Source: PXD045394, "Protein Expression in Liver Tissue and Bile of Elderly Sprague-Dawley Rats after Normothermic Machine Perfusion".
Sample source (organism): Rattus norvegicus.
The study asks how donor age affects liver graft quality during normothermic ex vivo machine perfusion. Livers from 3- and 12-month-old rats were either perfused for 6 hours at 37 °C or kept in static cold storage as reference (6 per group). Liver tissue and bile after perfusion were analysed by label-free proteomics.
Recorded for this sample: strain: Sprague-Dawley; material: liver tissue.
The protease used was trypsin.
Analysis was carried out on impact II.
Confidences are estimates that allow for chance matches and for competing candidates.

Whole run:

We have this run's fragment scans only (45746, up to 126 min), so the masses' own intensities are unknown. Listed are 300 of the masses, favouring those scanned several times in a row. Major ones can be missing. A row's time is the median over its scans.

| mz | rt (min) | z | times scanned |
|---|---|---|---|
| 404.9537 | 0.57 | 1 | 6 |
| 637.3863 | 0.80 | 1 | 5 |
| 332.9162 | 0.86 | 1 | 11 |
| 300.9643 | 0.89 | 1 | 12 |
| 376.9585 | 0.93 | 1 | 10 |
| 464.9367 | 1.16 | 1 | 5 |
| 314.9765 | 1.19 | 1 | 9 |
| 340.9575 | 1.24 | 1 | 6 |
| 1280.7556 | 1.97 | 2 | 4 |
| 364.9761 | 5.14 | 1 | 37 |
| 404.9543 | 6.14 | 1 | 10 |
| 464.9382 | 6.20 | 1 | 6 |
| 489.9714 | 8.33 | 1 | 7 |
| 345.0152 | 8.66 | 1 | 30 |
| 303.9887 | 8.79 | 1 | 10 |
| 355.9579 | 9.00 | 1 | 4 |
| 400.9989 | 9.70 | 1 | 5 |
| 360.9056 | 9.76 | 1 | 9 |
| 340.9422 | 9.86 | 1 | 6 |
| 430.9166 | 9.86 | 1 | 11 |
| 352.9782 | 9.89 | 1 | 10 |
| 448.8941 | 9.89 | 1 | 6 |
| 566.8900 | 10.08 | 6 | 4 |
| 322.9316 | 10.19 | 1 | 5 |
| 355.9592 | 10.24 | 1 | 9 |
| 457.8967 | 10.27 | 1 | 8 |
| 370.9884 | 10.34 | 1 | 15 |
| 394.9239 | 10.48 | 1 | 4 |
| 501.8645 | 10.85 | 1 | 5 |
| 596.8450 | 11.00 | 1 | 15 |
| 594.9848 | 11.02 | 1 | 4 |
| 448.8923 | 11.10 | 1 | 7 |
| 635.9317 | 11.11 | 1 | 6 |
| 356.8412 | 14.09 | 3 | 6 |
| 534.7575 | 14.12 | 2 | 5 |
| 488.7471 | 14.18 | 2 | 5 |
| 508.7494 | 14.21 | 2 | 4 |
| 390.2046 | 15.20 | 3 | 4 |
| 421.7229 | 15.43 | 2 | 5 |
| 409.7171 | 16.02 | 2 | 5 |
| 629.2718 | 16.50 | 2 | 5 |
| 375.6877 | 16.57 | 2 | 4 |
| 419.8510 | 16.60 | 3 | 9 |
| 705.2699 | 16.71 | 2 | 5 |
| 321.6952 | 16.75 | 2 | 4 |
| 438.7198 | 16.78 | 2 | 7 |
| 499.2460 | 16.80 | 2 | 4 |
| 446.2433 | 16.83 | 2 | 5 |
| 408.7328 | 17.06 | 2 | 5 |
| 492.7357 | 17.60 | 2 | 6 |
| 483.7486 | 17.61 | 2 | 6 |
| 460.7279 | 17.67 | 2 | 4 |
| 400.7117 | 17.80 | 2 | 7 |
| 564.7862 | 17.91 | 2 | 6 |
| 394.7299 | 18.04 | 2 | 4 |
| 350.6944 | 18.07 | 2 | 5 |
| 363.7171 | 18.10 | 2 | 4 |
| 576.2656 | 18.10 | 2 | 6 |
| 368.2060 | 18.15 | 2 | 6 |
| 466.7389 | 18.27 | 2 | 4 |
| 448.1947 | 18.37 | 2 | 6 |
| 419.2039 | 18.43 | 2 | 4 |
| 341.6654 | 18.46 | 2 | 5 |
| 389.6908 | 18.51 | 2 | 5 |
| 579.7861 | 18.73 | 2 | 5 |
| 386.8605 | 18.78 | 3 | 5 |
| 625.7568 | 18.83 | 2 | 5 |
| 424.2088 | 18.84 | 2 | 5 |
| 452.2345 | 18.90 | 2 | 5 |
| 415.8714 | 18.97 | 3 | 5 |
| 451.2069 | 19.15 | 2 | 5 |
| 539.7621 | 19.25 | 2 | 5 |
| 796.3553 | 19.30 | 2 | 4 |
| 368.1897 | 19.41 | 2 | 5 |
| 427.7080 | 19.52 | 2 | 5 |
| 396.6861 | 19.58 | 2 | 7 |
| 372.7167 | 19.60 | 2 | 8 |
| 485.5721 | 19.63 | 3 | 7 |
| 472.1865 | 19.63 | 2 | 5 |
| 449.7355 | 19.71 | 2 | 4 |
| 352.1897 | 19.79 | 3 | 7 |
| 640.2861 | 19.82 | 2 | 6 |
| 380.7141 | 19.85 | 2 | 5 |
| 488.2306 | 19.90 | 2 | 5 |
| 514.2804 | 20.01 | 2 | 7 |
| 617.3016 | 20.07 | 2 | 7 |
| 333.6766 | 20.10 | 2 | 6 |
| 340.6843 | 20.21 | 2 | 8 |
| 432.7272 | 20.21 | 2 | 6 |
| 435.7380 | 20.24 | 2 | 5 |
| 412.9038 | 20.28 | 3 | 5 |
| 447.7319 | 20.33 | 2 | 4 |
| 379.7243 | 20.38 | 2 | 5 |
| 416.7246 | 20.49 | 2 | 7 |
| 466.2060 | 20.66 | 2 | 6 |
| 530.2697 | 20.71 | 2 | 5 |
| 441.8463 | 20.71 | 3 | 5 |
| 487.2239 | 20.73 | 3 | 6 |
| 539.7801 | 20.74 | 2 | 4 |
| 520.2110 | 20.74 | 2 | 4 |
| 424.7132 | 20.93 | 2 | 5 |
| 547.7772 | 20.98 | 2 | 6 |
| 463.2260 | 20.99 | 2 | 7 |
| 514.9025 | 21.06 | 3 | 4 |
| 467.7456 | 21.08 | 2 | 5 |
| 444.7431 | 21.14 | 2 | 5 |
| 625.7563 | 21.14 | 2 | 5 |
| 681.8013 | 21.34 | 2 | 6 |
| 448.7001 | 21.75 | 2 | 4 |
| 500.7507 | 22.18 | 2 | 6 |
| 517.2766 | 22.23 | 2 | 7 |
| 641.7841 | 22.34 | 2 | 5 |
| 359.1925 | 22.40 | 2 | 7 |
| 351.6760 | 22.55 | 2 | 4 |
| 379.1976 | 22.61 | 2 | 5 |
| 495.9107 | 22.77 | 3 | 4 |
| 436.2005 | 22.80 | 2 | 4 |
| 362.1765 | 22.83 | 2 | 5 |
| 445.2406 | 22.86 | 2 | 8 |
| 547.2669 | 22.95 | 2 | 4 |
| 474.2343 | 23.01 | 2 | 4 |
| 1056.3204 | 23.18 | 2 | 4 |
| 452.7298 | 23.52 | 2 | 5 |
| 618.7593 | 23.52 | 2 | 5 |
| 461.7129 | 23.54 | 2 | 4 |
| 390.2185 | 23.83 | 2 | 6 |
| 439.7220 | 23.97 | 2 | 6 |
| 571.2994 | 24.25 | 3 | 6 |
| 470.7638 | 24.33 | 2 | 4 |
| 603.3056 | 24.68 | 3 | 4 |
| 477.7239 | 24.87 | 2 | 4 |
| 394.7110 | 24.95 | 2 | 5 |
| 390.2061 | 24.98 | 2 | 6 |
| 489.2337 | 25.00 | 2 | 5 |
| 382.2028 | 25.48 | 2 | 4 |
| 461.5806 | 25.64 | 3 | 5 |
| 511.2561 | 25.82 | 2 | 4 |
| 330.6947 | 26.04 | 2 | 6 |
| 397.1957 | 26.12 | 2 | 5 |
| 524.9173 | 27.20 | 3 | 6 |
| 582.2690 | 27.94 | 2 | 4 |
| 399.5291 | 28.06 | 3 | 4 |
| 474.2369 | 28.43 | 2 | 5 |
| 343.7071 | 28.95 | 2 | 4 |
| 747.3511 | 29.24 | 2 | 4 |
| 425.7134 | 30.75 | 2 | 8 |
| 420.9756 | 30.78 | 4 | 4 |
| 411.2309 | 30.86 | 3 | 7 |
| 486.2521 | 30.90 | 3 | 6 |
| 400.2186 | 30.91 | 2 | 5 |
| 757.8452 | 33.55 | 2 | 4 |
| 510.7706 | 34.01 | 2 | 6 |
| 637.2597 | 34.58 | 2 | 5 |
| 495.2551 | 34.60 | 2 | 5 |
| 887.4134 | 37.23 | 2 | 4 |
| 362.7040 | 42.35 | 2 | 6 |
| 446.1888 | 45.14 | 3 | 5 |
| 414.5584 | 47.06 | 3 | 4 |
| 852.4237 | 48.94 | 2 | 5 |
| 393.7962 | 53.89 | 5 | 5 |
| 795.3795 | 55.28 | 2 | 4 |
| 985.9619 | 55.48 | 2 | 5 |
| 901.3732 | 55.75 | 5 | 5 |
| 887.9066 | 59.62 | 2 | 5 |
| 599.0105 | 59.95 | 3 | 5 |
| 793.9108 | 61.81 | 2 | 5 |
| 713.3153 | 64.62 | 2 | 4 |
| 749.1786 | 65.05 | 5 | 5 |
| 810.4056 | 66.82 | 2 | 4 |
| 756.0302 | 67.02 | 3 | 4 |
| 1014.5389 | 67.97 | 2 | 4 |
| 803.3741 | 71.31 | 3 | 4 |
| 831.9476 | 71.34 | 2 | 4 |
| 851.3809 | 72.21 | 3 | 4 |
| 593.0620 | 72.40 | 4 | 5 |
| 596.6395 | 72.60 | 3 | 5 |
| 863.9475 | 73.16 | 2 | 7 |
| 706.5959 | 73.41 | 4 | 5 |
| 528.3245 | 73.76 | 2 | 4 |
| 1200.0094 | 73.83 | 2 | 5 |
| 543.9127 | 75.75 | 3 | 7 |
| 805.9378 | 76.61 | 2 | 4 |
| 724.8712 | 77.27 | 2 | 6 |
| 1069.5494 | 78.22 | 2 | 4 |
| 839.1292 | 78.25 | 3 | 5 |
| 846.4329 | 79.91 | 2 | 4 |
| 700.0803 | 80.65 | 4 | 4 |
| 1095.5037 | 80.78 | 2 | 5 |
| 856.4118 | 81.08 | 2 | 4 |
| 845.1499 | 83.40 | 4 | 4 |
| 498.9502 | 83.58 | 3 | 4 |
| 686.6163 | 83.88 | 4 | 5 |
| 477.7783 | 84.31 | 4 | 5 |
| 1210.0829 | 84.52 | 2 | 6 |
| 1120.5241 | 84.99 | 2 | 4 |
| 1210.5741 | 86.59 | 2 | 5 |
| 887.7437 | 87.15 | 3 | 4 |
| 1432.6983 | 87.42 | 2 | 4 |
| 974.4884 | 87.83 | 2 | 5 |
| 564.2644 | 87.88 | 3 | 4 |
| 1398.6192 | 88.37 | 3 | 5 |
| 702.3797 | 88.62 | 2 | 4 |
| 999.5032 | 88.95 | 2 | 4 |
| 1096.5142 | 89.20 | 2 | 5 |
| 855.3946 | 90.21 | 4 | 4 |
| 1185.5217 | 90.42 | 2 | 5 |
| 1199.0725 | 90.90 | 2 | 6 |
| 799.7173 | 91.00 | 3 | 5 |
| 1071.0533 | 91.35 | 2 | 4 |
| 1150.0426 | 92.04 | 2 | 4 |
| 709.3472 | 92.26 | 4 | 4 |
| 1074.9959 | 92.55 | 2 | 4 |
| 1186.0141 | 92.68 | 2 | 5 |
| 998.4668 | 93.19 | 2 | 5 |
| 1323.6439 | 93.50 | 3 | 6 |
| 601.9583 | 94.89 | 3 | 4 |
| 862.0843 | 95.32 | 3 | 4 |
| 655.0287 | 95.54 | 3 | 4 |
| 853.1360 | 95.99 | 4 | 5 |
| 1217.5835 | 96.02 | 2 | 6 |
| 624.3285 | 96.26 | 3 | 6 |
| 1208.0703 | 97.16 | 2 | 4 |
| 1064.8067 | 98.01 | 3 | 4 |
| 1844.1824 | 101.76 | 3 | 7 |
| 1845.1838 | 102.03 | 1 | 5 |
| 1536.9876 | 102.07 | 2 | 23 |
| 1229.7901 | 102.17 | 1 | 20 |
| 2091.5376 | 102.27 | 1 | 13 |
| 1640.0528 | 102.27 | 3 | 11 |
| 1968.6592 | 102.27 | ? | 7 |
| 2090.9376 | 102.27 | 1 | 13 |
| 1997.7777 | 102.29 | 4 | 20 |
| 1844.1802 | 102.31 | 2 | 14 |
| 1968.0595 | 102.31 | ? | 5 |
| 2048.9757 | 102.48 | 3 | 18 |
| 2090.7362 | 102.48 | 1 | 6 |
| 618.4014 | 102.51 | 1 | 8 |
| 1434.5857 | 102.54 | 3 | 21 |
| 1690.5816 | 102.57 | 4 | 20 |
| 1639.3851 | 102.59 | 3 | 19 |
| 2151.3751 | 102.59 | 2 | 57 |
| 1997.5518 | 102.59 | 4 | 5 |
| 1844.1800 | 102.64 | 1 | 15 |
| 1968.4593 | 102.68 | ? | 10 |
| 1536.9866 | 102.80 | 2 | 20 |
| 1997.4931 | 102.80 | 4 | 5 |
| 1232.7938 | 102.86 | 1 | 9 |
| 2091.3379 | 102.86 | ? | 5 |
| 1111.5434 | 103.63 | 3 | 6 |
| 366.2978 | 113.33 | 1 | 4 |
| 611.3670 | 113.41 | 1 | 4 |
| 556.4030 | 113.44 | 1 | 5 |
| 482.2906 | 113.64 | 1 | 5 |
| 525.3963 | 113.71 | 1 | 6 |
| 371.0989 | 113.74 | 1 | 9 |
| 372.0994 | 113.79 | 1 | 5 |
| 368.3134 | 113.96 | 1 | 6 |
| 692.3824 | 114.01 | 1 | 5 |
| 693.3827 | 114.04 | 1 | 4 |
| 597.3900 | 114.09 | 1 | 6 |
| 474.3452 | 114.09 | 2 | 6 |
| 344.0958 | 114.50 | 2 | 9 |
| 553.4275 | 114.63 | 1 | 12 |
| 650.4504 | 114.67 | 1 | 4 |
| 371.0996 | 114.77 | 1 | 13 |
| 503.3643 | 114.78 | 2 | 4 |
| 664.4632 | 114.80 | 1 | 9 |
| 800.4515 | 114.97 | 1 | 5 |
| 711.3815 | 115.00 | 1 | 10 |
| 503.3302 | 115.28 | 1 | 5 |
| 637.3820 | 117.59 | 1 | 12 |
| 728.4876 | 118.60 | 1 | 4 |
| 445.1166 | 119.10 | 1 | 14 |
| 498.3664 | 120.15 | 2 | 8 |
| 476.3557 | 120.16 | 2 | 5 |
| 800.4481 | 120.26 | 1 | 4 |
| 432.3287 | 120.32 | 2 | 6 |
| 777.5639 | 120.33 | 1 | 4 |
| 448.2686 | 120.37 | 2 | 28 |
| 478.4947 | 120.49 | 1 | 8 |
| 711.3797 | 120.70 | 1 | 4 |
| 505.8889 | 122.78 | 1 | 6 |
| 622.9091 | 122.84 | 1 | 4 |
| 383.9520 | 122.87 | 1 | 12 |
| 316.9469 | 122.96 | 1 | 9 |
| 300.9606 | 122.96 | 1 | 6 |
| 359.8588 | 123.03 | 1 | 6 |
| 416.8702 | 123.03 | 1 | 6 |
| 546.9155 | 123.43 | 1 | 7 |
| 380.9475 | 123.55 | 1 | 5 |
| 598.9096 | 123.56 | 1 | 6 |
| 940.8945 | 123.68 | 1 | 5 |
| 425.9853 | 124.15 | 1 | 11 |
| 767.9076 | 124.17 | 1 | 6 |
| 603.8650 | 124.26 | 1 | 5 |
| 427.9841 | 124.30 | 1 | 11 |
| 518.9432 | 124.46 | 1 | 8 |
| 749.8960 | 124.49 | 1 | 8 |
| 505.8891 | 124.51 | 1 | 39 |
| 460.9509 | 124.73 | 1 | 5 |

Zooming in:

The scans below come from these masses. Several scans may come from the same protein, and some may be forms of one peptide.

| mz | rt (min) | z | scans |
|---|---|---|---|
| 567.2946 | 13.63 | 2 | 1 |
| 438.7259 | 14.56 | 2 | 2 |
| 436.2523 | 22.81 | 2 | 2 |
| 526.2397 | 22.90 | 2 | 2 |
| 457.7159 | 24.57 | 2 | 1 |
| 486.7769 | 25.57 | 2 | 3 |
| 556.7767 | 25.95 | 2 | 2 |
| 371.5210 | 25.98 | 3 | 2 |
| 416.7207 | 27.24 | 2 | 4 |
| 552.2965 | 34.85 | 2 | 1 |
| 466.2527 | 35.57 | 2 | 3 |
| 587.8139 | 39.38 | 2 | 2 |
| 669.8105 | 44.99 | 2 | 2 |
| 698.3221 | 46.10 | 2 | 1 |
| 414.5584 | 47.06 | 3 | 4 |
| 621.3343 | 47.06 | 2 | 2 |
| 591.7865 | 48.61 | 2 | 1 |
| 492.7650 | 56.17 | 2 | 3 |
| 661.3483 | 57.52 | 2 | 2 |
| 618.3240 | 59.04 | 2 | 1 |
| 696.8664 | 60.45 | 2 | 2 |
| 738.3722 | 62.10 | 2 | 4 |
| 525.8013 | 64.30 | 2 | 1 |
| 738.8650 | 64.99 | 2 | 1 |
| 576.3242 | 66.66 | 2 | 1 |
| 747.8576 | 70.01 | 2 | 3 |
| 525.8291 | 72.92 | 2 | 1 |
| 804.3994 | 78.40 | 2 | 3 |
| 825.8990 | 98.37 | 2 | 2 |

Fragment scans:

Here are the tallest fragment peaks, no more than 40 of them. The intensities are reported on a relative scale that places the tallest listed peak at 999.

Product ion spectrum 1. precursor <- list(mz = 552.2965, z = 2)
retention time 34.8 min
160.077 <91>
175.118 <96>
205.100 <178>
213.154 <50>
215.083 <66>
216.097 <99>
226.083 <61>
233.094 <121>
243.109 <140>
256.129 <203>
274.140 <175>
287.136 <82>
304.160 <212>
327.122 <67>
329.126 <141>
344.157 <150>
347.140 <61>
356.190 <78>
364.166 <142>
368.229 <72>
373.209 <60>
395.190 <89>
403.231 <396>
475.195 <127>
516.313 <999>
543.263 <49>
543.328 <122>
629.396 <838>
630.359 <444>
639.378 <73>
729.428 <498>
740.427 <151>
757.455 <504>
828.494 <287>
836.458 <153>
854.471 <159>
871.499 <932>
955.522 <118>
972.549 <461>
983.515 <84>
Candidate: MTNQILVER [very strong, 99%]
Protein: Carbamoyl-phosphate synthase [ammonia], mitochondrial (Cps1, P07756)
Peaks accounted for: y1 (175.12) | y2 (304.16) | y3 (403.23) | y4 (516.31) | y5 (629.40) | y6 (757.46) | y7 (871.50) | y8 (972.55) | b2 (233.09) | b3 (347.14) | b4 (475.20) | y2-NH3 (287.14) | y6-NH3 (740.43) | y7-NH3 (854.47) | y8-NH3 (955.52) | b2-H2O (215.08) | b3-H2O (329.13) | a2 (205.10) | TN internal (216.10) | NQ internal (243.11) | TNQ internal (344.16) | NQI internal (356.19)

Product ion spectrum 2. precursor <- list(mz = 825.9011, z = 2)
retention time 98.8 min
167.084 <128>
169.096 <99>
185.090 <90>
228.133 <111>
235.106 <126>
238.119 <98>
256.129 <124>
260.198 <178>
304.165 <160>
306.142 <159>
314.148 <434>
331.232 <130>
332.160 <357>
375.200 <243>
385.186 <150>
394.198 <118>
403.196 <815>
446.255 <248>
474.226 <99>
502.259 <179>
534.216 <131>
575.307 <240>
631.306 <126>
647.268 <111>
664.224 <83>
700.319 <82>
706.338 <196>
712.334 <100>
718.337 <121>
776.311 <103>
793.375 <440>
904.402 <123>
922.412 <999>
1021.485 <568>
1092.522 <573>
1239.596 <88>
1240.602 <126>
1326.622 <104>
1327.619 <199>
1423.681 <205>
Candidate: [Carbamyl]-IAPSFAVESMEDALK [strong, 85%] or none of these [very weak, 15%]
Protein: Carbamoyl-phosphate synthase [ammonia], mitochondrial (Cps1, P07756)
Peaks accounted for: y2 (260.20) | y3 (331.23) | y4 (446.26) | y5 (575.31) | y6 (706.34) | y7 (793.38) | y8 (922.41) | y9 (1021.49) | y10 (1092.52) | y11 (1239.60) | y12 (1326.62) | y13 (1423.68) | y13++ (712.33) | b2 (228.13) | y8-H2O (904.40) | AP internal (169.10) | PS internal (185.09) | SF internal (235.11) | APS-H2O internal (238.12) | APS internal (256.13) | SFA internal (306.14) | PSF-H2O internal (314.15) | PSF internal (332.16) | APSF internal (403.20) | PSFAVE internal (631.31) | y11 isotope (1240.60)

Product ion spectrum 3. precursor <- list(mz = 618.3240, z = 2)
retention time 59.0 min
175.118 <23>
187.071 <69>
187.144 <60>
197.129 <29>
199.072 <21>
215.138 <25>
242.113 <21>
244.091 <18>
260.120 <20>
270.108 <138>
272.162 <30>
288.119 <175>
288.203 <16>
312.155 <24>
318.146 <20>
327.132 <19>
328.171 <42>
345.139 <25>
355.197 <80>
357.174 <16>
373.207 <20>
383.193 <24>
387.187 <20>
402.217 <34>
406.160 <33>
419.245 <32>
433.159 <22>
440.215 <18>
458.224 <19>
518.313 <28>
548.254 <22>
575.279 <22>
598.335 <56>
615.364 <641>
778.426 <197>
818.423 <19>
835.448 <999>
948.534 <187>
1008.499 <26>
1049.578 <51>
Candidate: ADTIGYPVMIR [very strong, 99%]
Protein: Carbamoyl-phosphate synthase [ammonia], mitochondrial (Cps1, P07756)
Peaks accounted for: y1 (175.12) | y2 (288.20) | y3 (419.25) | y4 (518.31) | y5 (615.36) | y6 (778.43) | y7 (835.45) | y8 (948.53) | y9 (1049.58) | b2 (187.07) | b3 (288.12) | b5 (458.22) | y3-NH3 (402.22) | y5-NH3 (598.34) | y7-NH3 (818.42) | b3-H2O (270.11) | b4-H2O (383.19) | b5-H2O (440.22) | TI-CO internal (187.14) | PV internal (197.13) | TI internal (215.14) | TIG internal (272.16) | GYP internal (318.15) | PVM internal (328.17) | DTIG internal (387.19)

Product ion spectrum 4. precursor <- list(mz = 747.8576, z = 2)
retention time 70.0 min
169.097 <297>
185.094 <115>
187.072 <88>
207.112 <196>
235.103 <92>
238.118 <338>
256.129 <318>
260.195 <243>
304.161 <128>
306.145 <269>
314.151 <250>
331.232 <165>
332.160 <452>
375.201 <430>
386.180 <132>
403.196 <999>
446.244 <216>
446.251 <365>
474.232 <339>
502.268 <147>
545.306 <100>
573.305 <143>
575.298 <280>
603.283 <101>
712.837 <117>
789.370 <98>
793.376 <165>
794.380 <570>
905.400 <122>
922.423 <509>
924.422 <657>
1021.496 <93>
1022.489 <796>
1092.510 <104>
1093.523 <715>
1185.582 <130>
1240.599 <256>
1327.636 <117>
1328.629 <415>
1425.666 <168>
Compared with scan 2, the neutral mass is about 156.09 Da lighter. Recurring here: that scan's y2, y3, y5, y7, y8, y9 and y10.
Candidate: APSFAVESMEDALK [very strong, 99%]
Protein: Carbamoyl-phosphate synthase [ammonia], mitochondrial (Cps1, P07756)
Peaks accounted for: y2 (260.20) | y3 (331.23) | y5 (575.30) | y7 (793.38) | y8 (922.42) | y9 (1021.50) | y10 (1092.51) | b2 (169.10) | b3 (256.13) | b4 (403.20) | b5 (474.23) | b6 (573.31) | b8 (789.37) | y8-NH3 (905.40) | b3-H2O (238.12) | a4 (375.20) | a6 (545.31) | SFA internal (306.15) | PSF-H2O internal (314.15) | PSF internal (332.16)

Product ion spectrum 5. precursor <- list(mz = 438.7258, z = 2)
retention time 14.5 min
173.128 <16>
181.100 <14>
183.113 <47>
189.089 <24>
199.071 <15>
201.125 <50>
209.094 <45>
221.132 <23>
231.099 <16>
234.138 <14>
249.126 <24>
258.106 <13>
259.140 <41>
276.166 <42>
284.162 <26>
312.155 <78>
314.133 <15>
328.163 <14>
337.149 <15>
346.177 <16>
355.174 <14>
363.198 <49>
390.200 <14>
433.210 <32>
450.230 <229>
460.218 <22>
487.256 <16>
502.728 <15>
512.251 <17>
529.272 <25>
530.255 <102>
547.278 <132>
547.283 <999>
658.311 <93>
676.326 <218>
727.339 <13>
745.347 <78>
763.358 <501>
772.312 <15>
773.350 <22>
Candidate: LSEPSSTR [very strong, 99%]
Protein: Carbamoyl-phosphate synthase [ammonia], mitochondrial (Cps1, P07756)
Peaks accounted for: y2 (276.17) | y3 (363.20) | y4 (450.23) | y5 (547.28) | y6 (676.33) | y7 (763.36) | b2 (201.13) | y2-NH3 (259.14) | y5-H2O (529.27) | y5-NH3 (530.26) | y6-H2O (658.31) | y7-H2O (745.35) | b2-H2O (183.11) | b3-H2O (312.16) | a2 (173.13) | ST internal (189.09) | SEP internal (314.13)

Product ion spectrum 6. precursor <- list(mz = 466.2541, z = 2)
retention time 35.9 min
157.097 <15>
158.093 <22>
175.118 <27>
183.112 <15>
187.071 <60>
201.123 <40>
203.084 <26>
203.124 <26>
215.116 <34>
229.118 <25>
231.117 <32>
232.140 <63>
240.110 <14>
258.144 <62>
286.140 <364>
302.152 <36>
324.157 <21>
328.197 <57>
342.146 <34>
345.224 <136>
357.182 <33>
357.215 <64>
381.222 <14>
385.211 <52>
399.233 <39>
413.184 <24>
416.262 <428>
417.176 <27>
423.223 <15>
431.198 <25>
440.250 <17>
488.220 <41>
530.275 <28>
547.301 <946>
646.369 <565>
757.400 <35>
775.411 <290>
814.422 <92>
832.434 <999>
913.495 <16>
Candidate: VGEVMAIGR [very strong, 99%]
Protein: Carbamoyl-phosphate synthase [ammonia], mitochondrial (Cps1, P07756)
Peaks accounted for: y1 (175.12) | y2 (232.14) | y3 (345.22) | y4 (416.26) | y5 (547.30) | y6 (646.37) | y7 (775.41) | y8 (832.43) | b2 (157.10) | b3 (286.14) | b4 (385.21) | y1-NH3 (158.09) | y2-NH3 (215.12) | y3-NH3 (328.20) | y4-NH3 (399.23) | y5-NH3 (530.28) | y8-H2O (814.42) | a3 (258.14) | a4 (357.22) | GE internal (187.07) | EV-CO internal (201.12) | MA internal (203.08) | EV internal (229.12) | VM internal (231.12) | VMA internal (302.15) | EVMA internal (431.20)

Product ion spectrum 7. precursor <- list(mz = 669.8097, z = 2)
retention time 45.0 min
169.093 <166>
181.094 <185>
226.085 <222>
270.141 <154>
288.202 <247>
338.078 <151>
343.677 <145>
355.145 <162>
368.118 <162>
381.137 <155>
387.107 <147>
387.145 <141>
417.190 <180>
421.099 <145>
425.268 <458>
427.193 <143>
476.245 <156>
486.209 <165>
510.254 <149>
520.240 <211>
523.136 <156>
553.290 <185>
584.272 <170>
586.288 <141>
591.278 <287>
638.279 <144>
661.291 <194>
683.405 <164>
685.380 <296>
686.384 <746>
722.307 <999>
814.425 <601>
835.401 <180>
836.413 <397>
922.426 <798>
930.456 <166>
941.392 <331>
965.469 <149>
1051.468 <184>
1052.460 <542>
Candidate: TSVESIMATEDR [very strong, 99%]
Protein: Carbamoyl-phosphate synthase [ammonia], mitochondrial (Cps1, P07756)
Peaks accounted for: y4 (520.24) | y5 (591.28) | y6 (722.31) | y7 (835.40) | y8 (922.43) | y9 (1051.47) | b4 (417.19) | b3-H2O (270.14) | prec-NH3++ (661.29)

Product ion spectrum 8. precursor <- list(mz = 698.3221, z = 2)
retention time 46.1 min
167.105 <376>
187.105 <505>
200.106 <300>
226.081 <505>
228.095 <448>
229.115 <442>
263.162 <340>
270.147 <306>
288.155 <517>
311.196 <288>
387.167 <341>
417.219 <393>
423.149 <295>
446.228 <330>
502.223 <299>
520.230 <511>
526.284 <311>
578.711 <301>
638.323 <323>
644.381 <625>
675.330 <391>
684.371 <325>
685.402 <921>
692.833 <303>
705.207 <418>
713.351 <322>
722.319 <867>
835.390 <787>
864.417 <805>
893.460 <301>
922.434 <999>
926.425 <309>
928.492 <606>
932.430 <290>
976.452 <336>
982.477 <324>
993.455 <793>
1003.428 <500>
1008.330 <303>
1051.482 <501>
Against scan 7, this peptide measures about 57.02 Da heavier. The peaks in common include that scan's y4, y6, y7, y8 and y9.
Candidate: GTSVESIMATEDR [strong, 90%]
Protein: Carbamoyl-phosphate synthase [ammonia], mitochondrial (Cps1, P07756)
Peaks accounted for: y4 (520.23) | y6 (722.32) | y7 (835.39) | y8 (922.43) | y9 (1051.48) | y4-H2O (502.22) | b3-H2O (228.10) | TSV-H2O internal (270.15) | TSV internal (288.16) | IMAT internal (417.22)

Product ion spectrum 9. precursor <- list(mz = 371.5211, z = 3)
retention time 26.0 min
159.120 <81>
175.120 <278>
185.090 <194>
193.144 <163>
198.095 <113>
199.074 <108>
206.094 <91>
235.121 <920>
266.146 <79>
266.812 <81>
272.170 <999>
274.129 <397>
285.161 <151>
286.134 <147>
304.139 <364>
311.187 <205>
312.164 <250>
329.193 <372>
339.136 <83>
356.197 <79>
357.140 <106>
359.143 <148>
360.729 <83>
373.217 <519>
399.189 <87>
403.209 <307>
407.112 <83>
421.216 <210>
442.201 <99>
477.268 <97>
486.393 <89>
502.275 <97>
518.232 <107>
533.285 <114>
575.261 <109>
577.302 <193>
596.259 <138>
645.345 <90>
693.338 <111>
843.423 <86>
Candidate: HPSVDGFTPR [very strong, 99%]
Protein: Carbamoyl-phosphate synthase [ammonia], mitochondrial (Cps1, P07756)
Peaks accounted for: y1 (175.12) | y2 (272.17) | y3 (373.22) | y5 (577.30) | b2 (235.12) | b4 (421.22) | y3-NH3 (356.20) | y4-H2O (502.28) | b3-H2O (304.14) | b4-H2O (403.21) | b5-H2O (518.23) | b6-H2O (575.26) | PS internal (185.09) | PSVD internal (399.19)

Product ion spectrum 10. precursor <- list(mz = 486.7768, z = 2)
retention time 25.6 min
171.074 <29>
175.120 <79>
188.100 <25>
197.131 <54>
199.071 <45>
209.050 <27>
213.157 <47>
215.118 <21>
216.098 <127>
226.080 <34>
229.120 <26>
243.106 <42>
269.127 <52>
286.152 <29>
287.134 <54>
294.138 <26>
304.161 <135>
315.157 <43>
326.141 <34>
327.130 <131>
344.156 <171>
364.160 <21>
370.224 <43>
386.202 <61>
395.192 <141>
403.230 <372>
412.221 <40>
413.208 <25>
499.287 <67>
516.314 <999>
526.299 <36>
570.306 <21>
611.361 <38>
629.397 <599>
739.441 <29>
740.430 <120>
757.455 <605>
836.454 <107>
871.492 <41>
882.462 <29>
Against scan 1, the neutral mass is about 131.04 Da lighter. The peaks in common include that scan's y1, y2, y3, y4, y5, y6 and y7. Moved by the same mass: that scan's b3 to 216.10 (b2 here), b4 to 344.16 (b3 here).
Candidate: TNQILVER [very strong, 99%]
Protein: Carbamoyl-phosphate synthase [ammonia], mitochondrial (Cps1, P07756)
Peaks accounted for: y1 (175.12) | y2 (304.16) | y3 (403.23) | y4 (516.31) | y5 (629.40) | y6 (757.46) | y7 (871.49) | b2 (216.10) | b3 (344.16) | y2-H2O (286.15) | y2-NH3 (287.13) | y3-NH3 (386.20) | y4-NH3 (499.29) | y6-H2O (739.44) | y6-NH3 (740.43) | y6-H2O++ (370.22) | b2-NH3 (199.07) | b3-NH3 (327.13) | a2 (188.10) | NQ internal (243.11)

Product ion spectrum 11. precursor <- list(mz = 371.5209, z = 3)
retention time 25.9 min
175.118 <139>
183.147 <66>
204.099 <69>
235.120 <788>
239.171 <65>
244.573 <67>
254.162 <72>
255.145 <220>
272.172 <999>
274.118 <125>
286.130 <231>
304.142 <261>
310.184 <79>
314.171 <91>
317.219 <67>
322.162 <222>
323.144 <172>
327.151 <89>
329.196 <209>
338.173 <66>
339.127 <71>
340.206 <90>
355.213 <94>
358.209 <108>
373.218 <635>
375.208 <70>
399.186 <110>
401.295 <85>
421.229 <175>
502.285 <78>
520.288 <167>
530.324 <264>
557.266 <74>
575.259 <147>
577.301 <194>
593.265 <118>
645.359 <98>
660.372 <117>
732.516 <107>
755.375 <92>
The same precursor as scan 9 and at about the same time. Recurring here: that scan's b2, y1, y2, y3 and y5.
Candidate: HPSVDGFTPR [very strong, 99%]
Protein: Carbamoyl-phosphate synthase [ammonia], mitochondrial (Cps1, P07756)
Peaks accounted for: y1 (175.12) | y2 (272.17) | y3 (373.22) | y4 (520.29) | y5 (577.30) | b2 (235.12) | b6 (593.27) | y2-H2O (254.16) | y2-NH3 (255.15) | y3-H2O (355.21) | y4-H2O (502.29) | b3-H2O (304.14) | b6-H2O (575.26) | PSVD internal (399.19)

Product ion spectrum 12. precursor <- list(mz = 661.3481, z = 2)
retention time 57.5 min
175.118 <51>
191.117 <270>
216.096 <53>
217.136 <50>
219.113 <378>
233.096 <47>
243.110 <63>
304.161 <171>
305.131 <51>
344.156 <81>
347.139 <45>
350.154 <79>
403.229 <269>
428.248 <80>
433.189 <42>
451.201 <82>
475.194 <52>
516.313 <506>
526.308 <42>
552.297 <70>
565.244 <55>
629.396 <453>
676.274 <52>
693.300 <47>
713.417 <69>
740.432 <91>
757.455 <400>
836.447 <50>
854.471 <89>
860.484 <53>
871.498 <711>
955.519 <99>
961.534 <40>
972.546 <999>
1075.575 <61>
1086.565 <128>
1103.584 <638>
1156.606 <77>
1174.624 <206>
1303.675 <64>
Against scan 1, the neutral mass is about 218.10 Da heavier. Recurring here: scan 1's y1, y2, y3, y4, y5, y6, y7 and y8. Shifted by that mass: scan 1's b2 to 451.20 (b4 here), b3 to 565.24 (b5 here), b4 to 693.30 (b6 here).
Candidate: FAMTNQILVER [very strong, 99%]
Protein: Carbamoyl-phosphate synthase [ammonia], mitochondrial (Cps1, P07756)
Peaks accounted for: y1 (175.12) | y2 (304.16) | y3 (403.23) | y4 (516.31) | y5 (629.40) | y6 (757.46) | y7 (871.50) | y8 (972.55) | y9 (1103.58) | y9++ (552.30) | y10 (1174.62) | b2 (219.11) | b3 (350.15) | b4 (451.20) | b5 (565.24) | b6 (693.30) | y6-NH3 (740.43) | y7-NH3 (854.47) | y8-NH3 (955.52) | y9-NH3 (1086.57) | y10-H2O (1156.61) | b4-H2O (433.19) | b6-NH3 (676.27) | a2 (191.12) | TN internal (216.10) | MT internal (233.10) | NQ internal (243.11) | TNQ internal (344.16) | MTN internal (347.14) | MTNQ internal (475.19)

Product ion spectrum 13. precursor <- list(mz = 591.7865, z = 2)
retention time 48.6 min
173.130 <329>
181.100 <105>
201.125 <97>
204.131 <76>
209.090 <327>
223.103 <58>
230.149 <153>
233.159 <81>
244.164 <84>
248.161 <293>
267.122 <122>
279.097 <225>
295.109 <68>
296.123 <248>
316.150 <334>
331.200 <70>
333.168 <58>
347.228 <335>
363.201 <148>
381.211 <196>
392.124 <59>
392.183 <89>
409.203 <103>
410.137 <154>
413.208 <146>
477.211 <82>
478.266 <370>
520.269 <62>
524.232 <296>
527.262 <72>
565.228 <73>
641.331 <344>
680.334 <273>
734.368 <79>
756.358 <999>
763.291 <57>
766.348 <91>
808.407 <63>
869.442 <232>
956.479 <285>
Candidate: EPSLDYMVTK [very strong, 99%]
Protein: Carbamoyl-phosphate synthase [ammonia], mitochondrial (Cps1, P07756)
Peaks accounted for: y2 (248.16) | y3 (347.23) | y4 (478.27) | y5 (641.33) | y6 (756.36) | y7 (869.44) | y8 (956.48) | y9++ (527.26) | y2-H2O (230.15) | b2-H2O (209.09) | b3-H2O (296.12) | b4-H2O (409.20) | b5-H2O (524.23) | SL-CO internal (173.13) | SL internal (201.13) | DY internal (279.10) | YM internal (295.11) | SLD internal (316.15) | LDY internal (392.18) | DYM internal (410.14)

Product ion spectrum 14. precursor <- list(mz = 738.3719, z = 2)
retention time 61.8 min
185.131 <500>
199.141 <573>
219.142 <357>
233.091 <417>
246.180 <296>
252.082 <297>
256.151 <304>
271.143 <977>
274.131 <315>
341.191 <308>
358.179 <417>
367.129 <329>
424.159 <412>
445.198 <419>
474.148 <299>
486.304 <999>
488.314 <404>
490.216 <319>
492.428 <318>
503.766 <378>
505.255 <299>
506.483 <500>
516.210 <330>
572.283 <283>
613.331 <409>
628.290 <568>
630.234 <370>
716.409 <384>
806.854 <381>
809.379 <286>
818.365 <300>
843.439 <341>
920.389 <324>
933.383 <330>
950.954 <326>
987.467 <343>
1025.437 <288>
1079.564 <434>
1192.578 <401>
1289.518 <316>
Candidate: ALENNMSLDEIVK [strong, 90%]
Protein: Carbamoyl-phosphate synthase [ammonia], mitochondrial (Cps1, P07756)
Peaks accounted for: y2 (246.18) | y4 (488.31) | y6 (716.41) | b2 (185.13)

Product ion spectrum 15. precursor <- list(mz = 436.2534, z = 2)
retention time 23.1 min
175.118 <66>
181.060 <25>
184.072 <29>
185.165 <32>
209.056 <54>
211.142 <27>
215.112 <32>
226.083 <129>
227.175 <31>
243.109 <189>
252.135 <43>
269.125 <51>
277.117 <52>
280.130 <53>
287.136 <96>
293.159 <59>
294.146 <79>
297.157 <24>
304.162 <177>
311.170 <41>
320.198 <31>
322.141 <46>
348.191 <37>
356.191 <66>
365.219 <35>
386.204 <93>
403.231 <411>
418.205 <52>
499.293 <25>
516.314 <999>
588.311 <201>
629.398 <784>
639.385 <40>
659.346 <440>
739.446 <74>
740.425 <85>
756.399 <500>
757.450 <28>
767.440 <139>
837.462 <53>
Relative to scan 10, this peptide measures about 101.05 Da lighter. Recurring here: scan 10's y1, y2, y3, y4, y5 and y6. Shifted by that mass: scan 10's b3 to 243.11 (b2 here).
Candidate: NQILVER [very strong, 99%]
Protein: Carbamoyl-phosphate synthase [ammonia], mitochondrial (Cps1, P07756)
Peaks accounted for: y1 (175.12) | y2 (304.16) | y3 (403.23) | y4 (516.31) | y5 (629.40) | y6 (757.45) | b2 (243.11) | b3 (356.19) | y2-NH3 (287.14) | y3-NH3 (386.20) | y4-NH3 (499.29) | y6-H2O (739.45) | y6-NH3 (740.43) | b2-NH3 (226.08) | a2 (215.11) | IL internal (227.18)

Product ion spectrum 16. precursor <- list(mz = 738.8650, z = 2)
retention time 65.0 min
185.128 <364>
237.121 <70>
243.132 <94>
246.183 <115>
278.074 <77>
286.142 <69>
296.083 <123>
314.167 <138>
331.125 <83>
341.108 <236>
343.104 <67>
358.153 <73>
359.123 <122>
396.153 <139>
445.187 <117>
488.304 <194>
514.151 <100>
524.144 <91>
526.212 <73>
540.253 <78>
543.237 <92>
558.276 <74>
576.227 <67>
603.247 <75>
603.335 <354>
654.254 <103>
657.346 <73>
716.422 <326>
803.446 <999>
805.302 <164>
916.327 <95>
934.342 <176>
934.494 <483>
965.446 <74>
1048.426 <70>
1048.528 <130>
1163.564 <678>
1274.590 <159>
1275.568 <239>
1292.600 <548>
Relative to scan 14, the neutral mass is about 0.99 Da heavier. Shared peaks include scan 14's b2, y2, y4 and y6.
Candidate: ALEN[Deamidated]NMSLDEIVK [strong, 95%]
Protein: Carbamoyl-phosphate synthase [ammonia], mitochondrial (Cps1, P07756)
Peaks accounted for: y2 (246.18) | y4 (488.30) | y5 (603.34) | y6 (716.42) | y7 (803.45) | y8 (934.49) | y9 (1048.53) | y10 (1163.56) | y11 (1292.60) | b2 (185.13) | b3 (314.17) | b5 (543.24) | y11-H2O (1274.59) | y11-NH3 (1275.57) | b5-NH3 (526.21) | LE internal (243.13)

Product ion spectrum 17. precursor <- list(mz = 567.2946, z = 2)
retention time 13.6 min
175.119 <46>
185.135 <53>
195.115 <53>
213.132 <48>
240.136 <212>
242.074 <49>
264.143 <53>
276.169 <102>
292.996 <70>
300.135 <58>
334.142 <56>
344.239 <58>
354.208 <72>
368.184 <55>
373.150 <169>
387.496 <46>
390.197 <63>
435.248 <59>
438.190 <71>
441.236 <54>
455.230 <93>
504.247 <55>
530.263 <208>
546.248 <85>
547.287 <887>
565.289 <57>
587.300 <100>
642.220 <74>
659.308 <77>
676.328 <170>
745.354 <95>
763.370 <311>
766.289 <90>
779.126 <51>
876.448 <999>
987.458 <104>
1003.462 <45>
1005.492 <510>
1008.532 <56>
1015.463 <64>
Relative to scan 5, this peptide measures about 257.14 Da heavier. The peaks in common include that scan's y2, y5, y6 and y7.
Candidate: KELSEPSSTR [very strong, 99%]
Protein: Carbamoyl-phosphate synthase [ammonia], mitochondrial (Cps1, P07756)
Peaks accounted for: y1 (175.12) | y2 (276.17) | y5 (547.29) | y6 (676.33) | y7 (763.37) | y8 (876.45) | y9 (1005.49) | b5 (587.30) | y5-NH3 (530.26) | y6-NH3 (659.31) | y7-H2O (745.35) | b2-H2O (240.14) | b3-NH3 (354.21) | b4-NH3 (441.24)

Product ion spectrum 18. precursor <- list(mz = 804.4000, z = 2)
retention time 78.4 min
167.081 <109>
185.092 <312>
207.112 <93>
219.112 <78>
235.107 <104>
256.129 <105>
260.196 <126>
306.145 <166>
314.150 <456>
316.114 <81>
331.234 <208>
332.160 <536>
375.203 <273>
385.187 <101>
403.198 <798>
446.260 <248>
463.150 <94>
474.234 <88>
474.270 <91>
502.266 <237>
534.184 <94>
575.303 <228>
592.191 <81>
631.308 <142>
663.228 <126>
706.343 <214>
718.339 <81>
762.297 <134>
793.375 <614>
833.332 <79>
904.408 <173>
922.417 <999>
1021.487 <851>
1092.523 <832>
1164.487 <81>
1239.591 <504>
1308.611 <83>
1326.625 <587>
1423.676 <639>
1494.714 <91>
Against scan 2, this peptide measures about 43.00 Da lighter. Recurring here: scan 2's y6, y7, y8, y9, y10, y11, y12 and y13.
Candidate: IAPSFAVESMEDALK [very strong, 99%]
Protein: Carbamoyl-phosphate synthase [ammonia], mitochondrial (Cps1, P07756)
Peaks accounted for: y2 (260.20) | y3 (331.23) | y4 (446.26) | y5 (575.30) | y6 (706.34) | y7 (793.38) | y8 (922.42) | y9 (1021.49) | y10 (1092.52) | y11 (1239.59) | y12 (1326.63) | y13 (1423.68) | y14 (1494.71) | y8-H2O (904.41) | y12-H2O (1308.61) | PS-H2O internal (167.08) | PS internal (185.09) | SF-CO internal (207.11) | FA internal (219.11) | SF internal (235.11) | APS internal (256.13) | SFA internal (306.15) | PSF-H2O internal (314.15) | EDA internal (316.11) | PSF internal (332.16) | APSF internal (403.20) | SMED internal (463.15) | PSFAV internal (502.27) | PSFAVE internal (631.31)

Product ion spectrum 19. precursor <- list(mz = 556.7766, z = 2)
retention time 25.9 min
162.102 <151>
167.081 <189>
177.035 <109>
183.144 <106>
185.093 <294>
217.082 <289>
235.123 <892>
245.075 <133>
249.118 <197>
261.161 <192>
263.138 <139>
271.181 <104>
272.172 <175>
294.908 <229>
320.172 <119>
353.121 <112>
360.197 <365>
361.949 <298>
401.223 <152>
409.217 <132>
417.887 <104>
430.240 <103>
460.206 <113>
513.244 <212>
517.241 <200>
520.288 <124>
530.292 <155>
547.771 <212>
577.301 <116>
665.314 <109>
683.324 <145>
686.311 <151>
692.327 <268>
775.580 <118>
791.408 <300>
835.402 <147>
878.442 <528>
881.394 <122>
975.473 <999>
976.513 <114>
The same neutral mass as scan 11, at another charge and at about the same time. Recurring here: scan 11's b2, y2, y4 and y5.
Candidate: HPSVDGFTPR [very strong, 99%]
Protein: Carbamoyl-phosphate synthase [ammonia], mitochondrial (Cps1, P07756)
Peaks accounted for: y2 (272.17) | y4 (520.29) | y5 (577.30) | y6 (692.33) | y7 (791.41) | y8 (878.44) | y9 (975.47) | b2 (235.12) | prec-H2O++ (547.77) | PS-H2O internal (167.08) | PS internal (185.09)

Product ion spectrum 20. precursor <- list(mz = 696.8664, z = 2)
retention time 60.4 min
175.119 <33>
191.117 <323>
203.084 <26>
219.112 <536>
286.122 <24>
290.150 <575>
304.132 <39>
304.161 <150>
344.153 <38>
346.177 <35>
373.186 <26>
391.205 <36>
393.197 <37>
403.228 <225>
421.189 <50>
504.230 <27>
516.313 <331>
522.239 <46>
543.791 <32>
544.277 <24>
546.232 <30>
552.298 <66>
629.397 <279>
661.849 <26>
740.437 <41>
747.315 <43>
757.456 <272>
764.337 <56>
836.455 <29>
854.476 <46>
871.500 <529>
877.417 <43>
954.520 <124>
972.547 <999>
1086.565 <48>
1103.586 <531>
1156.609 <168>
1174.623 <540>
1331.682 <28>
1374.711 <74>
Compared with scan 12, the neutral mass is about 71.04 Da heavier. Shared peaks include that scan's y4, y5, y6, y7, y8, y9, y9++ and y10. Moved by the same mass: that scan's b2 to 290.15 (b3 here), b3 to 421.19 (b4 here), b4 to 522.24 (b5 here), b6 to 764.34 (b7 here).
Candidate: AFAMTNQILVER [very strong, 99%]
Protein: Carbamoyl-phosphate synthase [ammonia], mitochondrial (Cps1, P07756)
Peaks accounted for: y1 (175.12) | y2 (304.16) | y3 (403.23) | y4 (516.31) | y5 (629.40) | y6 (757.46) | y7 (871.50) | y8 (972.55) | y9 (1103.59) | y9++ (552.30) | y10 (1174.62) | b2 (219.11) | b3 (290.15) | b4 (421.19) | b5 (522.24) | b7 (764.34) | b8 (877.42) | y7-NH3 (854.48) | y9-NH3 (1086.57) | y10-H2O (1156.61) | b5-H2O (504.23) | b7-NH3 (747.32) | a2 (191.12) | a4 (393.20) | AM internal (203.08) | AMT-H2O internal (286.12) | AMT internal (304.13) | TNQ internal (344.15)

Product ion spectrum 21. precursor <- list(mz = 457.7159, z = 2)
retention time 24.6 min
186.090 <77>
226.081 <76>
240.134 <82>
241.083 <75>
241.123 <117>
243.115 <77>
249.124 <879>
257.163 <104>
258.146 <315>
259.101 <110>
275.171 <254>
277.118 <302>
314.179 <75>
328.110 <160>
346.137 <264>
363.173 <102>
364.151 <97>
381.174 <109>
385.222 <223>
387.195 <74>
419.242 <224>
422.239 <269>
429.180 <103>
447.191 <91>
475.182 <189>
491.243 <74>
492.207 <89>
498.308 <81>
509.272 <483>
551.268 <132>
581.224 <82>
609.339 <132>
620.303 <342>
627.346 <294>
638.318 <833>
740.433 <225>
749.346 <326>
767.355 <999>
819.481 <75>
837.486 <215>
Candidate: FEESFQK [very strong, 99%]
Protein: Carbamoyl-phosphate synthase [ammonia], mitochondrial (Cps1, P07756)
Peaks accounted for: y2 (275.17) | y3 (422.24) | y4 (509.27) | y5 (638.32) | y6 (767.36) | b2 (277.12) | y2-H2O (257.16) | y2-NH3 (258.15) | y5-H2O (620.30) | y6-H2O (749.35) | b4-H2O (475.18) | a2 (249.12) | ESF-H2O internal (346.14) | ESF internal (364.15) | ESFQ internal (492.21)

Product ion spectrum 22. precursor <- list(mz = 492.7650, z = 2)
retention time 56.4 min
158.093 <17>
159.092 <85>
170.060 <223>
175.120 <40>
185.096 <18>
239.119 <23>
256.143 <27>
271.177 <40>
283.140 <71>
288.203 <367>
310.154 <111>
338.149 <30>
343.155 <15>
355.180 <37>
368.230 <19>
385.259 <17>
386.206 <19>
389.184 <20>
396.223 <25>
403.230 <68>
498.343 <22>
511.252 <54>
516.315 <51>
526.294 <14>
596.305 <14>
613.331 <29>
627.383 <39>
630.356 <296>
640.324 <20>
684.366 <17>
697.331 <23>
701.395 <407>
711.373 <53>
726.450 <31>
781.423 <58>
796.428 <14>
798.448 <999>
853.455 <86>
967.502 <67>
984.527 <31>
Candidate: WPANLDLR [very strong, 99%]
Protein: Carbamoyl-phosphate synthase [ammonia], mitochondrial (Cps1, P07756)
Peaks accounted for: y1 (175.12) | y2 (288.20) | y3 (403.23) | y4 (516.32) | y5 (630.36) | y6 (701.40) | y7 (798.45) | b3 (355.18) | b6 (697.33) | y1-NH3 (158.09) | y2-NH3 (271.18) | y3-NH3 (386.21) | y5-NH3 (613.33) | y6-NH3 (684.37) | y7-NH3 (781.42) | a2 (256.14) | prec (984.53) | PAN internal (283.14) | PANL internal (396.22) | PANLD internal (511.25) | immonium W (159.09)

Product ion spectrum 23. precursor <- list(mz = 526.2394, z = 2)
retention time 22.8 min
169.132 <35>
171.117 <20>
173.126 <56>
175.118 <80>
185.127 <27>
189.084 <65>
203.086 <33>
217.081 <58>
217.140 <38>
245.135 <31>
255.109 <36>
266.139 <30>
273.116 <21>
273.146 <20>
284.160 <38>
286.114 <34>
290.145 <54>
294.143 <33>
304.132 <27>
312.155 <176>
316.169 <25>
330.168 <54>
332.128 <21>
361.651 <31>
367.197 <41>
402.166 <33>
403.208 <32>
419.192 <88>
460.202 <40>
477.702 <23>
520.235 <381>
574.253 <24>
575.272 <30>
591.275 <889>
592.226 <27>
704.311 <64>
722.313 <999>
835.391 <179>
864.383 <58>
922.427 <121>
Against scan 7, the neutral mass is about 287.14 Da lighter. Recurring here: that scan's y4, y5, y6, y7 and y8.
Candidate: ESIMATEDR [very strong, 99%]
Protein: Carbamoyl-phosphate synthase [ammonia], mitochondrial (Cps1, P07756)
Peaks accounted for: y1 (175.12) | y2 (290.15) | y3 (419.19) | y4 (520.24) | y5 (591.28) | y6 (722.31) | y7 (835.39) | y8 (922.43) | b2 (217.08) | b3 (330.17) | y2-NH3 (273.12) | y3-NH3 (402.17) | y5-NH3 (574.25) | y6-H2O (704.31) | b3-H2O (312.16) | a2 (189.08) | MA internal (203.09) | MAT internal (304.13) | IMA internal (316.17)

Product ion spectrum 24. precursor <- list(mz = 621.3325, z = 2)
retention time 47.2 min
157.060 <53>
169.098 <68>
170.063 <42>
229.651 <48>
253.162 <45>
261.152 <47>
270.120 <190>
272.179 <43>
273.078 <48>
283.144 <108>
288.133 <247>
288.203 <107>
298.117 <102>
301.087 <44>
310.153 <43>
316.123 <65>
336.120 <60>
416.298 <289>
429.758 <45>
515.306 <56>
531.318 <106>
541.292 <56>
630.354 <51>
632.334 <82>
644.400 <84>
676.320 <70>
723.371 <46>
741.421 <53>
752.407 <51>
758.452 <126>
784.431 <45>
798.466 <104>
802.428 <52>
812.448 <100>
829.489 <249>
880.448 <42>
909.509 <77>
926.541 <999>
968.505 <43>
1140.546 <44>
Candidate: EWPANLDLRK [very strong, 99%]
Protein: Carbamoyl-phosphate synthase [ammonia], mitochondrial (Cps1, P07756)
Peaks accounted for: y3 (416.30) | y6 (758.45) | y7 (829.49) | y8 (926.54) | y6-NH3 (741.42) | y8-NH3 (909.51) | b2-H2O (298.12) | a2 (288.13) | PA internal (169.10)

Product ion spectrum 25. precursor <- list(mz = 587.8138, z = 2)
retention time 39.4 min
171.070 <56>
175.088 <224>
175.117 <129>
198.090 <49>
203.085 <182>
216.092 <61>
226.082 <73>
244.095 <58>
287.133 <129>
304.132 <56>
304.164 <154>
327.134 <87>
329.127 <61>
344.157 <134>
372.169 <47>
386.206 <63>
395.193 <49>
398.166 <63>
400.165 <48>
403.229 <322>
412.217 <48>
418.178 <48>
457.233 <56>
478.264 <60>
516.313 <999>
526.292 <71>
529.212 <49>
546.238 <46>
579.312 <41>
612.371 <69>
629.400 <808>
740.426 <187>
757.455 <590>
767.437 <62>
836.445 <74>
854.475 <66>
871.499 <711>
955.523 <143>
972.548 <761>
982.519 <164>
Relative to scan 1, the neutral mass is about 71.03 Da heavier. The peaks in common include that scan's y1, y2, y3, y4, y5, y6, y7 and y8. Shifted by that mass: scan 1's b2 to 304.13 (b3 here), b3 to 418.18 (b4 here), b4 to 546.24 (b5 here).
Candidate: AMTNQILVER [very strong, 99%]
Protein: Carbamoyl-phosphate synthase [ammonia], mitochondrial (Cps1, P07756)
Peaks accounted for: y1 (175.12) | y2 (304.16) | y3 (403.23) | y4 (516.31) | y5 (629.40) | y6 (757.46) | y7 (871.50) | y8 (972.55) | b2 (203.09) | b3 (304.13) | b4 (418.18) | b5 (546.24) | y2-NH3 (287.13) | y3-NH3 (386.21) | y5-NH3 (612.37) | y6-NH3 (740.43) | y7-NH3 (854.48) | y8-NH3 (955.52) | y8-NH3++ (478.26) | b4-H2O (400.17) | b5-NH3 (529.21) | a2 (175.09) | prec-NH3++ (579.31) | TNQ internal (344.16)

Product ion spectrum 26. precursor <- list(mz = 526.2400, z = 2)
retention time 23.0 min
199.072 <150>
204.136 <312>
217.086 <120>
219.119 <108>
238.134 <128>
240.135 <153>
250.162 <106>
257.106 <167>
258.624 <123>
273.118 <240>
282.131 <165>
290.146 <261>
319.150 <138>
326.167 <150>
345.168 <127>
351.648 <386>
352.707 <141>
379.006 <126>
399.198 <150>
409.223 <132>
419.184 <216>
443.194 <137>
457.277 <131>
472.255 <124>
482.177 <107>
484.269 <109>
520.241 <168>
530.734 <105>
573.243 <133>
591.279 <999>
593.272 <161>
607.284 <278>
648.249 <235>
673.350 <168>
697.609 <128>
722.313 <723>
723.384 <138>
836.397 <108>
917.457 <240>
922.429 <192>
The same precursor as scan 23 and at about the same time. Recurring here: scan 23's y2, y3, y4, y5, y6 and y8.
Candidate: ESIMATEDR [very strong, 99%]
Protein: Carbamoyl-phosphate synthase [ammonia], mitochondrial (Cps1, P07756)
Peaks accounted for: y2 (290.15) | y3 (419.18) | y4 (520.24) | y5 (591.28) | y6 (722.31) | y8 (922.43) | y2-NH3 (273.12) | b2-H2O (199.07) | b4-H2O (443.19)

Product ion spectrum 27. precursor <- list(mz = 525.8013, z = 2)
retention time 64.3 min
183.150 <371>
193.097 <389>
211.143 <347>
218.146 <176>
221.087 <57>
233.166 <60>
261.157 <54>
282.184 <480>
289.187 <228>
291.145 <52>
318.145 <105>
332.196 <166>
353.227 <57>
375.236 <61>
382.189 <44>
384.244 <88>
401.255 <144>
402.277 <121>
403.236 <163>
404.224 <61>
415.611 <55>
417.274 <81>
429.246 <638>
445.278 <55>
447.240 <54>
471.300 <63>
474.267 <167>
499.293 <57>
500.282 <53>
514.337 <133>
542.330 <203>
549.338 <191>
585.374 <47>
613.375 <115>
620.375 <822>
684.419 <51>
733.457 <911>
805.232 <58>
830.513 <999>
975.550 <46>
Candidate: GYPLAFIAAK [very strong, 99%]
Protein: Carbamoyl-phosphate synthase [ammonia], mitochondrial (Cps1, P07756)
Peaks accounted for: y2 (218.15) | y3 (289.19) | y4 (402.28) | y5 (549.34) | y6 (620.38) | y7 (733.46) | y8 (830.51) | b3 (318.15) | a2 (193.10) | PL-CO internal (183.15) | PL internal (211.14) | FI-CO internal (233.17) | FI internal (261.16) | LAF internal (332.20) | AFIA internal (403.24) | PLAF internal (429.25) | LAFI internal (445.28) | PLAFI internal (542.33)

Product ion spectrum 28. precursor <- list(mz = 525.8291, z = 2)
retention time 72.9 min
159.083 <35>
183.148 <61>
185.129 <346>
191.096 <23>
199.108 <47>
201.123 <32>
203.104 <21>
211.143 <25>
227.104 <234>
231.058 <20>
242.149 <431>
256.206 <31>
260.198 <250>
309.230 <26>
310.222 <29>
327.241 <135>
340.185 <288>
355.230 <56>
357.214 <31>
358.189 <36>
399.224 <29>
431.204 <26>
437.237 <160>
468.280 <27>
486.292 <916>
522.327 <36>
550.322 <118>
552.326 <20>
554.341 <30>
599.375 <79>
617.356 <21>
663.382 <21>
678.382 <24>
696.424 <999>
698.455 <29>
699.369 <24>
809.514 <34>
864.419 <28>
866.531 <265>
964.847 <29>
Candidate: ALGIPLPEIK [very strong, 99%]
Protein: Carbamoyl-phosphate synthase [ammonia], mitochondrial (Cps1, P07756)
Peaks accounted for: y2 (260.20) | y4 (486.29) | y5 (599.38) | y6 (696.42) | y7 (809.51) | y8 (866.53) | b2 (185.13) | b3 (242.15) | b4 (355.23) | y4-H2O (468.28) | a4 (327.24) | IP-CO internal (183.15) | PE-CO internal (199.11) | IP internal (211.14) | PE internal (227.10) | LPE internal (340.19) | PLPE internal (437.24) | PLPEI internal (550.32)

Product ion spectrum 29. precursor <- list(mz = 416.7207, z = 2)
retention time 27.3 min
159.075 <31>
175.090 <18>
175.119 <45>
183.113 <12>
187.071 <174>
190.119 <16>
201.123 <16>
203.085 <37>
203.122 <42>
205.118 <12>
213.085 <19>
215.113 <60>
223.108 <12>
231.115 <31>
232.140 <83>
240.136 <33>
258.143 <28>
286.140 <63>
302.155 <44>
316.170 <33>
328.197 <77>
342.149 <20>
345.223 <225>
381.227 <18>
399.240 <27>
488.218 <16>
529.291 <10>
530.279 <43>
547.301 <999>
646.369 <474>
Compared with scan 6, this peptide measures about 99.07 Da lighter. Shared peaks include scan 6's y1, y2, y3, y5 and y6. Moved by the same mass: that scan's b3 to 187.07 (b2 here), b4 to 286.14 (b3 here).
Candidate: GEVMAIGR [very strong, 99%]
Protein: Carbamoyl-phosphate synthase [ammonia], mitochondrial (Cps1, P07756)
Peaks accounted for: y1 (175.12) | y2 (232.14) | y3 (345.22) | y5 (547.30) | y6 (646.37) | b2 (187.07) | b3 (286.14) | b5 (488.22) | y2-NH3 (215.11) | y3-NH3 (328.20) | y5-NH3 (530.28) | a2 (159.08) | a3 (258.14) | MA-CO internal (175.09) | MA internal (203.09) | VM-CO internal (203.12) | VM internal (231.12) | VMA internal (302.16) | MAI internal (316.17)

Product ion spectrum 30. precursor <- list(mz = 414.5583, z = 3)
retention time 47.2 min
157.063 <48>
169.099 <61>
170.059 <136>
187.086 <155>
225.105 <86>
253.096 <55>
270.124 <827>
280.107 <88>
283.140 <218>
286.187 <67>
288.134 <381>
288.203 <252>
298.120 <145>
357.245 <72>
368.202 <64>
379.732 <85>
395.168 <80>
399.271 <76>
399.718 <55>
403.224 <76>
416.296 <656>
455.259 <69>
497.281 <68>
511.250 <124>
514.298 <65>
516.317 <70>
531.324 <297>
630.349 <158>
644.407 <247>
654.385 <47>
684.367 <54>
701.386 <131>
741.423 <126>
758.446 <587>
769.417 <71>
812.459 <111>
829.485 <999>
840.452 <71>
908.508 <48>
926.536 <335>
Same neutral mass as scan 24, in a different charge state and at about the same time. Shared peaks include scan 24's y3, y6, y7 and y8.
Candidate: EWPANLDLRK [very strong, 99%]
Protein: Carbamoyl-phosphate synthase [ammonia], mitochondrial (Cps1, P07756)
Peaks accounted for: y3 (416.30) | y4 (531.32) | y5 (644.41) | y6 (758.45) | y6++ (379.73) | y7 (829.49) | y8 (926.54) | y2-NH3 (286.19) | y3-NH3 (399.27) | y4-NH3 (514.30) | y6-NH3 (741.42) | y7-NH3 (812.46) | y8-NH3++ (455.26) | b2-H2O (298.12) | b3-H2O (395.17) | a2 (288.13) | PAN internal (283.14) | PANLD internal (511.25)

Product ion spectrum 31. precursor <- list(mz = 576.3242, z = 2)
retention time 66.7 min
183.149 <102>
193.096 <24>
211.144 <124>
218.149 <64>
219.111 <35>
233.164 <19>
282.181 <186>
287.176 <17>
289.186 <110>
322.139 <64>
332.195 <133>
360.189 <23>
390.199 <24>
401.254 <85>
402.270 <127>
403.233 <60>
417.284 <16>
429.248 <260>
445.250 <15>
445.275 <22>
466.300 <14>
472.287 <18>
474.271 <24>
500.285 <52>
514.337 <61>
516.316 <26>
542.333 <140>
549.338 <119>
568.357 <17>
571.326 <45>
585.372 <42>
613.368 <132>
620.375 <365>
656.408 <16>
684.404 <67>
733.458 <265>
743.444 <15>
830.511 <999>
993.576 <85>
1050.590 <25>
Compared with scan 27, this peptide measures about 101.05 Da heavier. Recurring here: that scan's y2, y3, y4, y5, y6, y7 and y8.
Candidate: TGYPLAFIAAK [very strong, 99%]
Protein: Carbamoyl-phosphate synthase [ammonia], mitochondrial (Cps1, P07756)
Peaks accounted for: y2 (218.15) | y3 (289.19) | y4 (402.27) | y5 (549.34) | y6 (620.38) | y7 (733.46) | y8 (830.51) | y9 (993.58) | y10 (1050.59) | b3 (322.14) | PL-CO internal (183.15) | PL internal (211.14) | AF internal (219.11) | PLA internal (282.18) | LAF internal (332.20) | AFIA internal (403.23) | PLAF internal (429.25) | PLAFI internal (542.33) | PLAFIA internal (613.37)

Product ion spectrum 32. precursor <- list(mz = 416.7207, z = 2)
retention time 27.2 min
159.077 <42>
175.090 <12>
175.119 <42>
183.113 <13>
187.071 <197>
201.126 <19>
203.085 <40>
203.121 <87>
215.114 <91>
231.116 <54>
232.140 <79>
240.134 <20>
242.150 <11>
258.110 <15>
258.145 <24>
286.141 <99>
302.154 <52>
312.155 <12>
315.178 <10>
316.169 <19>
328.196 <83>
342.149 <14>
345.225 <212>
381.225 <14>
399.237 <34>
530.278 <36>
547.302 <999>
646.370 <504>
The same precursor as scan 29 and at about the same time. Shared peaks include that scan's b2, b3, y1, y2, y3, y5 and y6.
Candidate: GEVMAIGR [very strong, 99%]
Protein: Carbamoyl-phosphate synthase [ammonia], mitochondrial (Cps1, P07756)
Peaks accounted for: y1 (175.12) | y2 (232.14) | y3 (345.23) | y5 (547.30) | y6 (646.37) | b2 (187.07) | b3 (286.14) | y2-NH3 (215.11) | y3-NH3 (328.20) | y4-NH3 (399.24) | y5-NH3 (530.28) | y6-NH3++ (315.18) | a2 (159.08) | a3 (258.15) | MA-CO internal (175.09) | MA internal (203.09) | VM-CO internal (203.12) | VM internal (231.12) | AIG internal (242.15) | VMA internal (302.15) | MAI internal (316.17)

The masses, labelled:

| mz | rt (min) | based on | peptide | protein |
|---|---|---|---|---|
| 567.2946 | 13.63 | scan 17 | KELSEPSSTR | Cps1 |
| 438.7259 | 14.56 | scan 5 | LSEPSSTR | Cps1 |
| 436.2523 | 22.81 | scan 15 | NQILVER | Cps1 |
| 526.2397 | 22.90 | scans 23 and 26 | ESIMATEDR | Cps1 |
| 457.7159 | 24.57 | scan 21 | FEESFQK | Cps1 |
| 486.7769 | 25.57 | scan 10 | TNQILVER | Cps1 |
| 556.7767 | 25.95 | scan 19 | HPSVDGFTPR | Cps1 |
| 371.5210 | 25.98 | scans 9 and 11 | HPSVDGFTPR | Cps1 |
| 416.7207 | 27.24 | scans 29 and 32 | GEVMAIGR | Cps1 |
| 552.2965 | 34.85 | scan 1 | MTNQILVER | Cps1 |
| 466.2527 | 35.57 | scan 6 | VGEVMAIGR | Cps1 |
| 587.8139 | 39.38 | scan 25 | AMTNQILVER | Cps1 |
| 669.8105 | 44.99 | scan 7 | TSVESIMATEDR | Cps1 |
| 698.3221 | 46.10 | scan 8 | GTSVESIMATEDR | Cps1 |
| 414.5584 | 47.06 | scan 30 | EWPANLDLRK | Cps1 |
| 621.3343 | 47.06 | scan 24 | EWPANLDLRK | Cps1 |
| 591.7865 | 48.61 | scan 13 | EPSLDYMVTK | Cps1 |
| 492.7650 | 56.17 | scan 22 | WPANLDLR | Cps1 |
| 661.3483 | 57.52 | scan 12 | FAMTNQILVER | Cps1 |
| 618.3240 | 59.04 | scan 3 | ADTIGYPVMIR | Cps1 |
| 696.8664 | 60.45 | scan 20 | AFAMTNQILVER | Cps1 |
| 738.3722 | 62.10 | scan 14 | ALENNMSLDEIVK | Cps1 |
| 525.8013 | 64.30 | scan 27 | GYPLAFIAAK | Cps1 |
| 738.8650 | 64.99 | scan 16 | ALEN[Deamidated]NMSLDEIVK | Cps1 |
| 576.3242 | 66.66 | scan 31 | TGYPLAFIAAK | Cps1 |
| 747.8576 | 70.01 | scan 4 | APSFAVESMEDALK | Cps1 |
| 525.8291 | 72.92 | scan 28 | ALGIPLPEIK | Cps1 |
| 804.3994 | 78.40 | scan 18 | IAPSFAVESMEDALK | Cps1 |
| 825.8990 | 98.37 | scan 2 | [Carbamyl]-IAPSFAVESMEDALK | Cps1 |

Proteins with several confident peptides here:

- Scans 1, 2, 3, 4, 5, 6, 7, 8, 9, 10, 11, 12, 13, 14, 15, 16, 17, 18, 19, 20, 21, 22, 23, 24, 25, 26, 27, 28, 29, 30, 31 and 32: 25 peptides of Carbamoyl-phosphate synthase [ammonia], mitochondrial (Cps1, P07756). These scans cover residues 535-547, 561-575, 577-587, 613-624, 730-740, 742-751, 763-772, 795-803, 805-811, 817-826, 832-850 and 857-869 of its 1500 residues.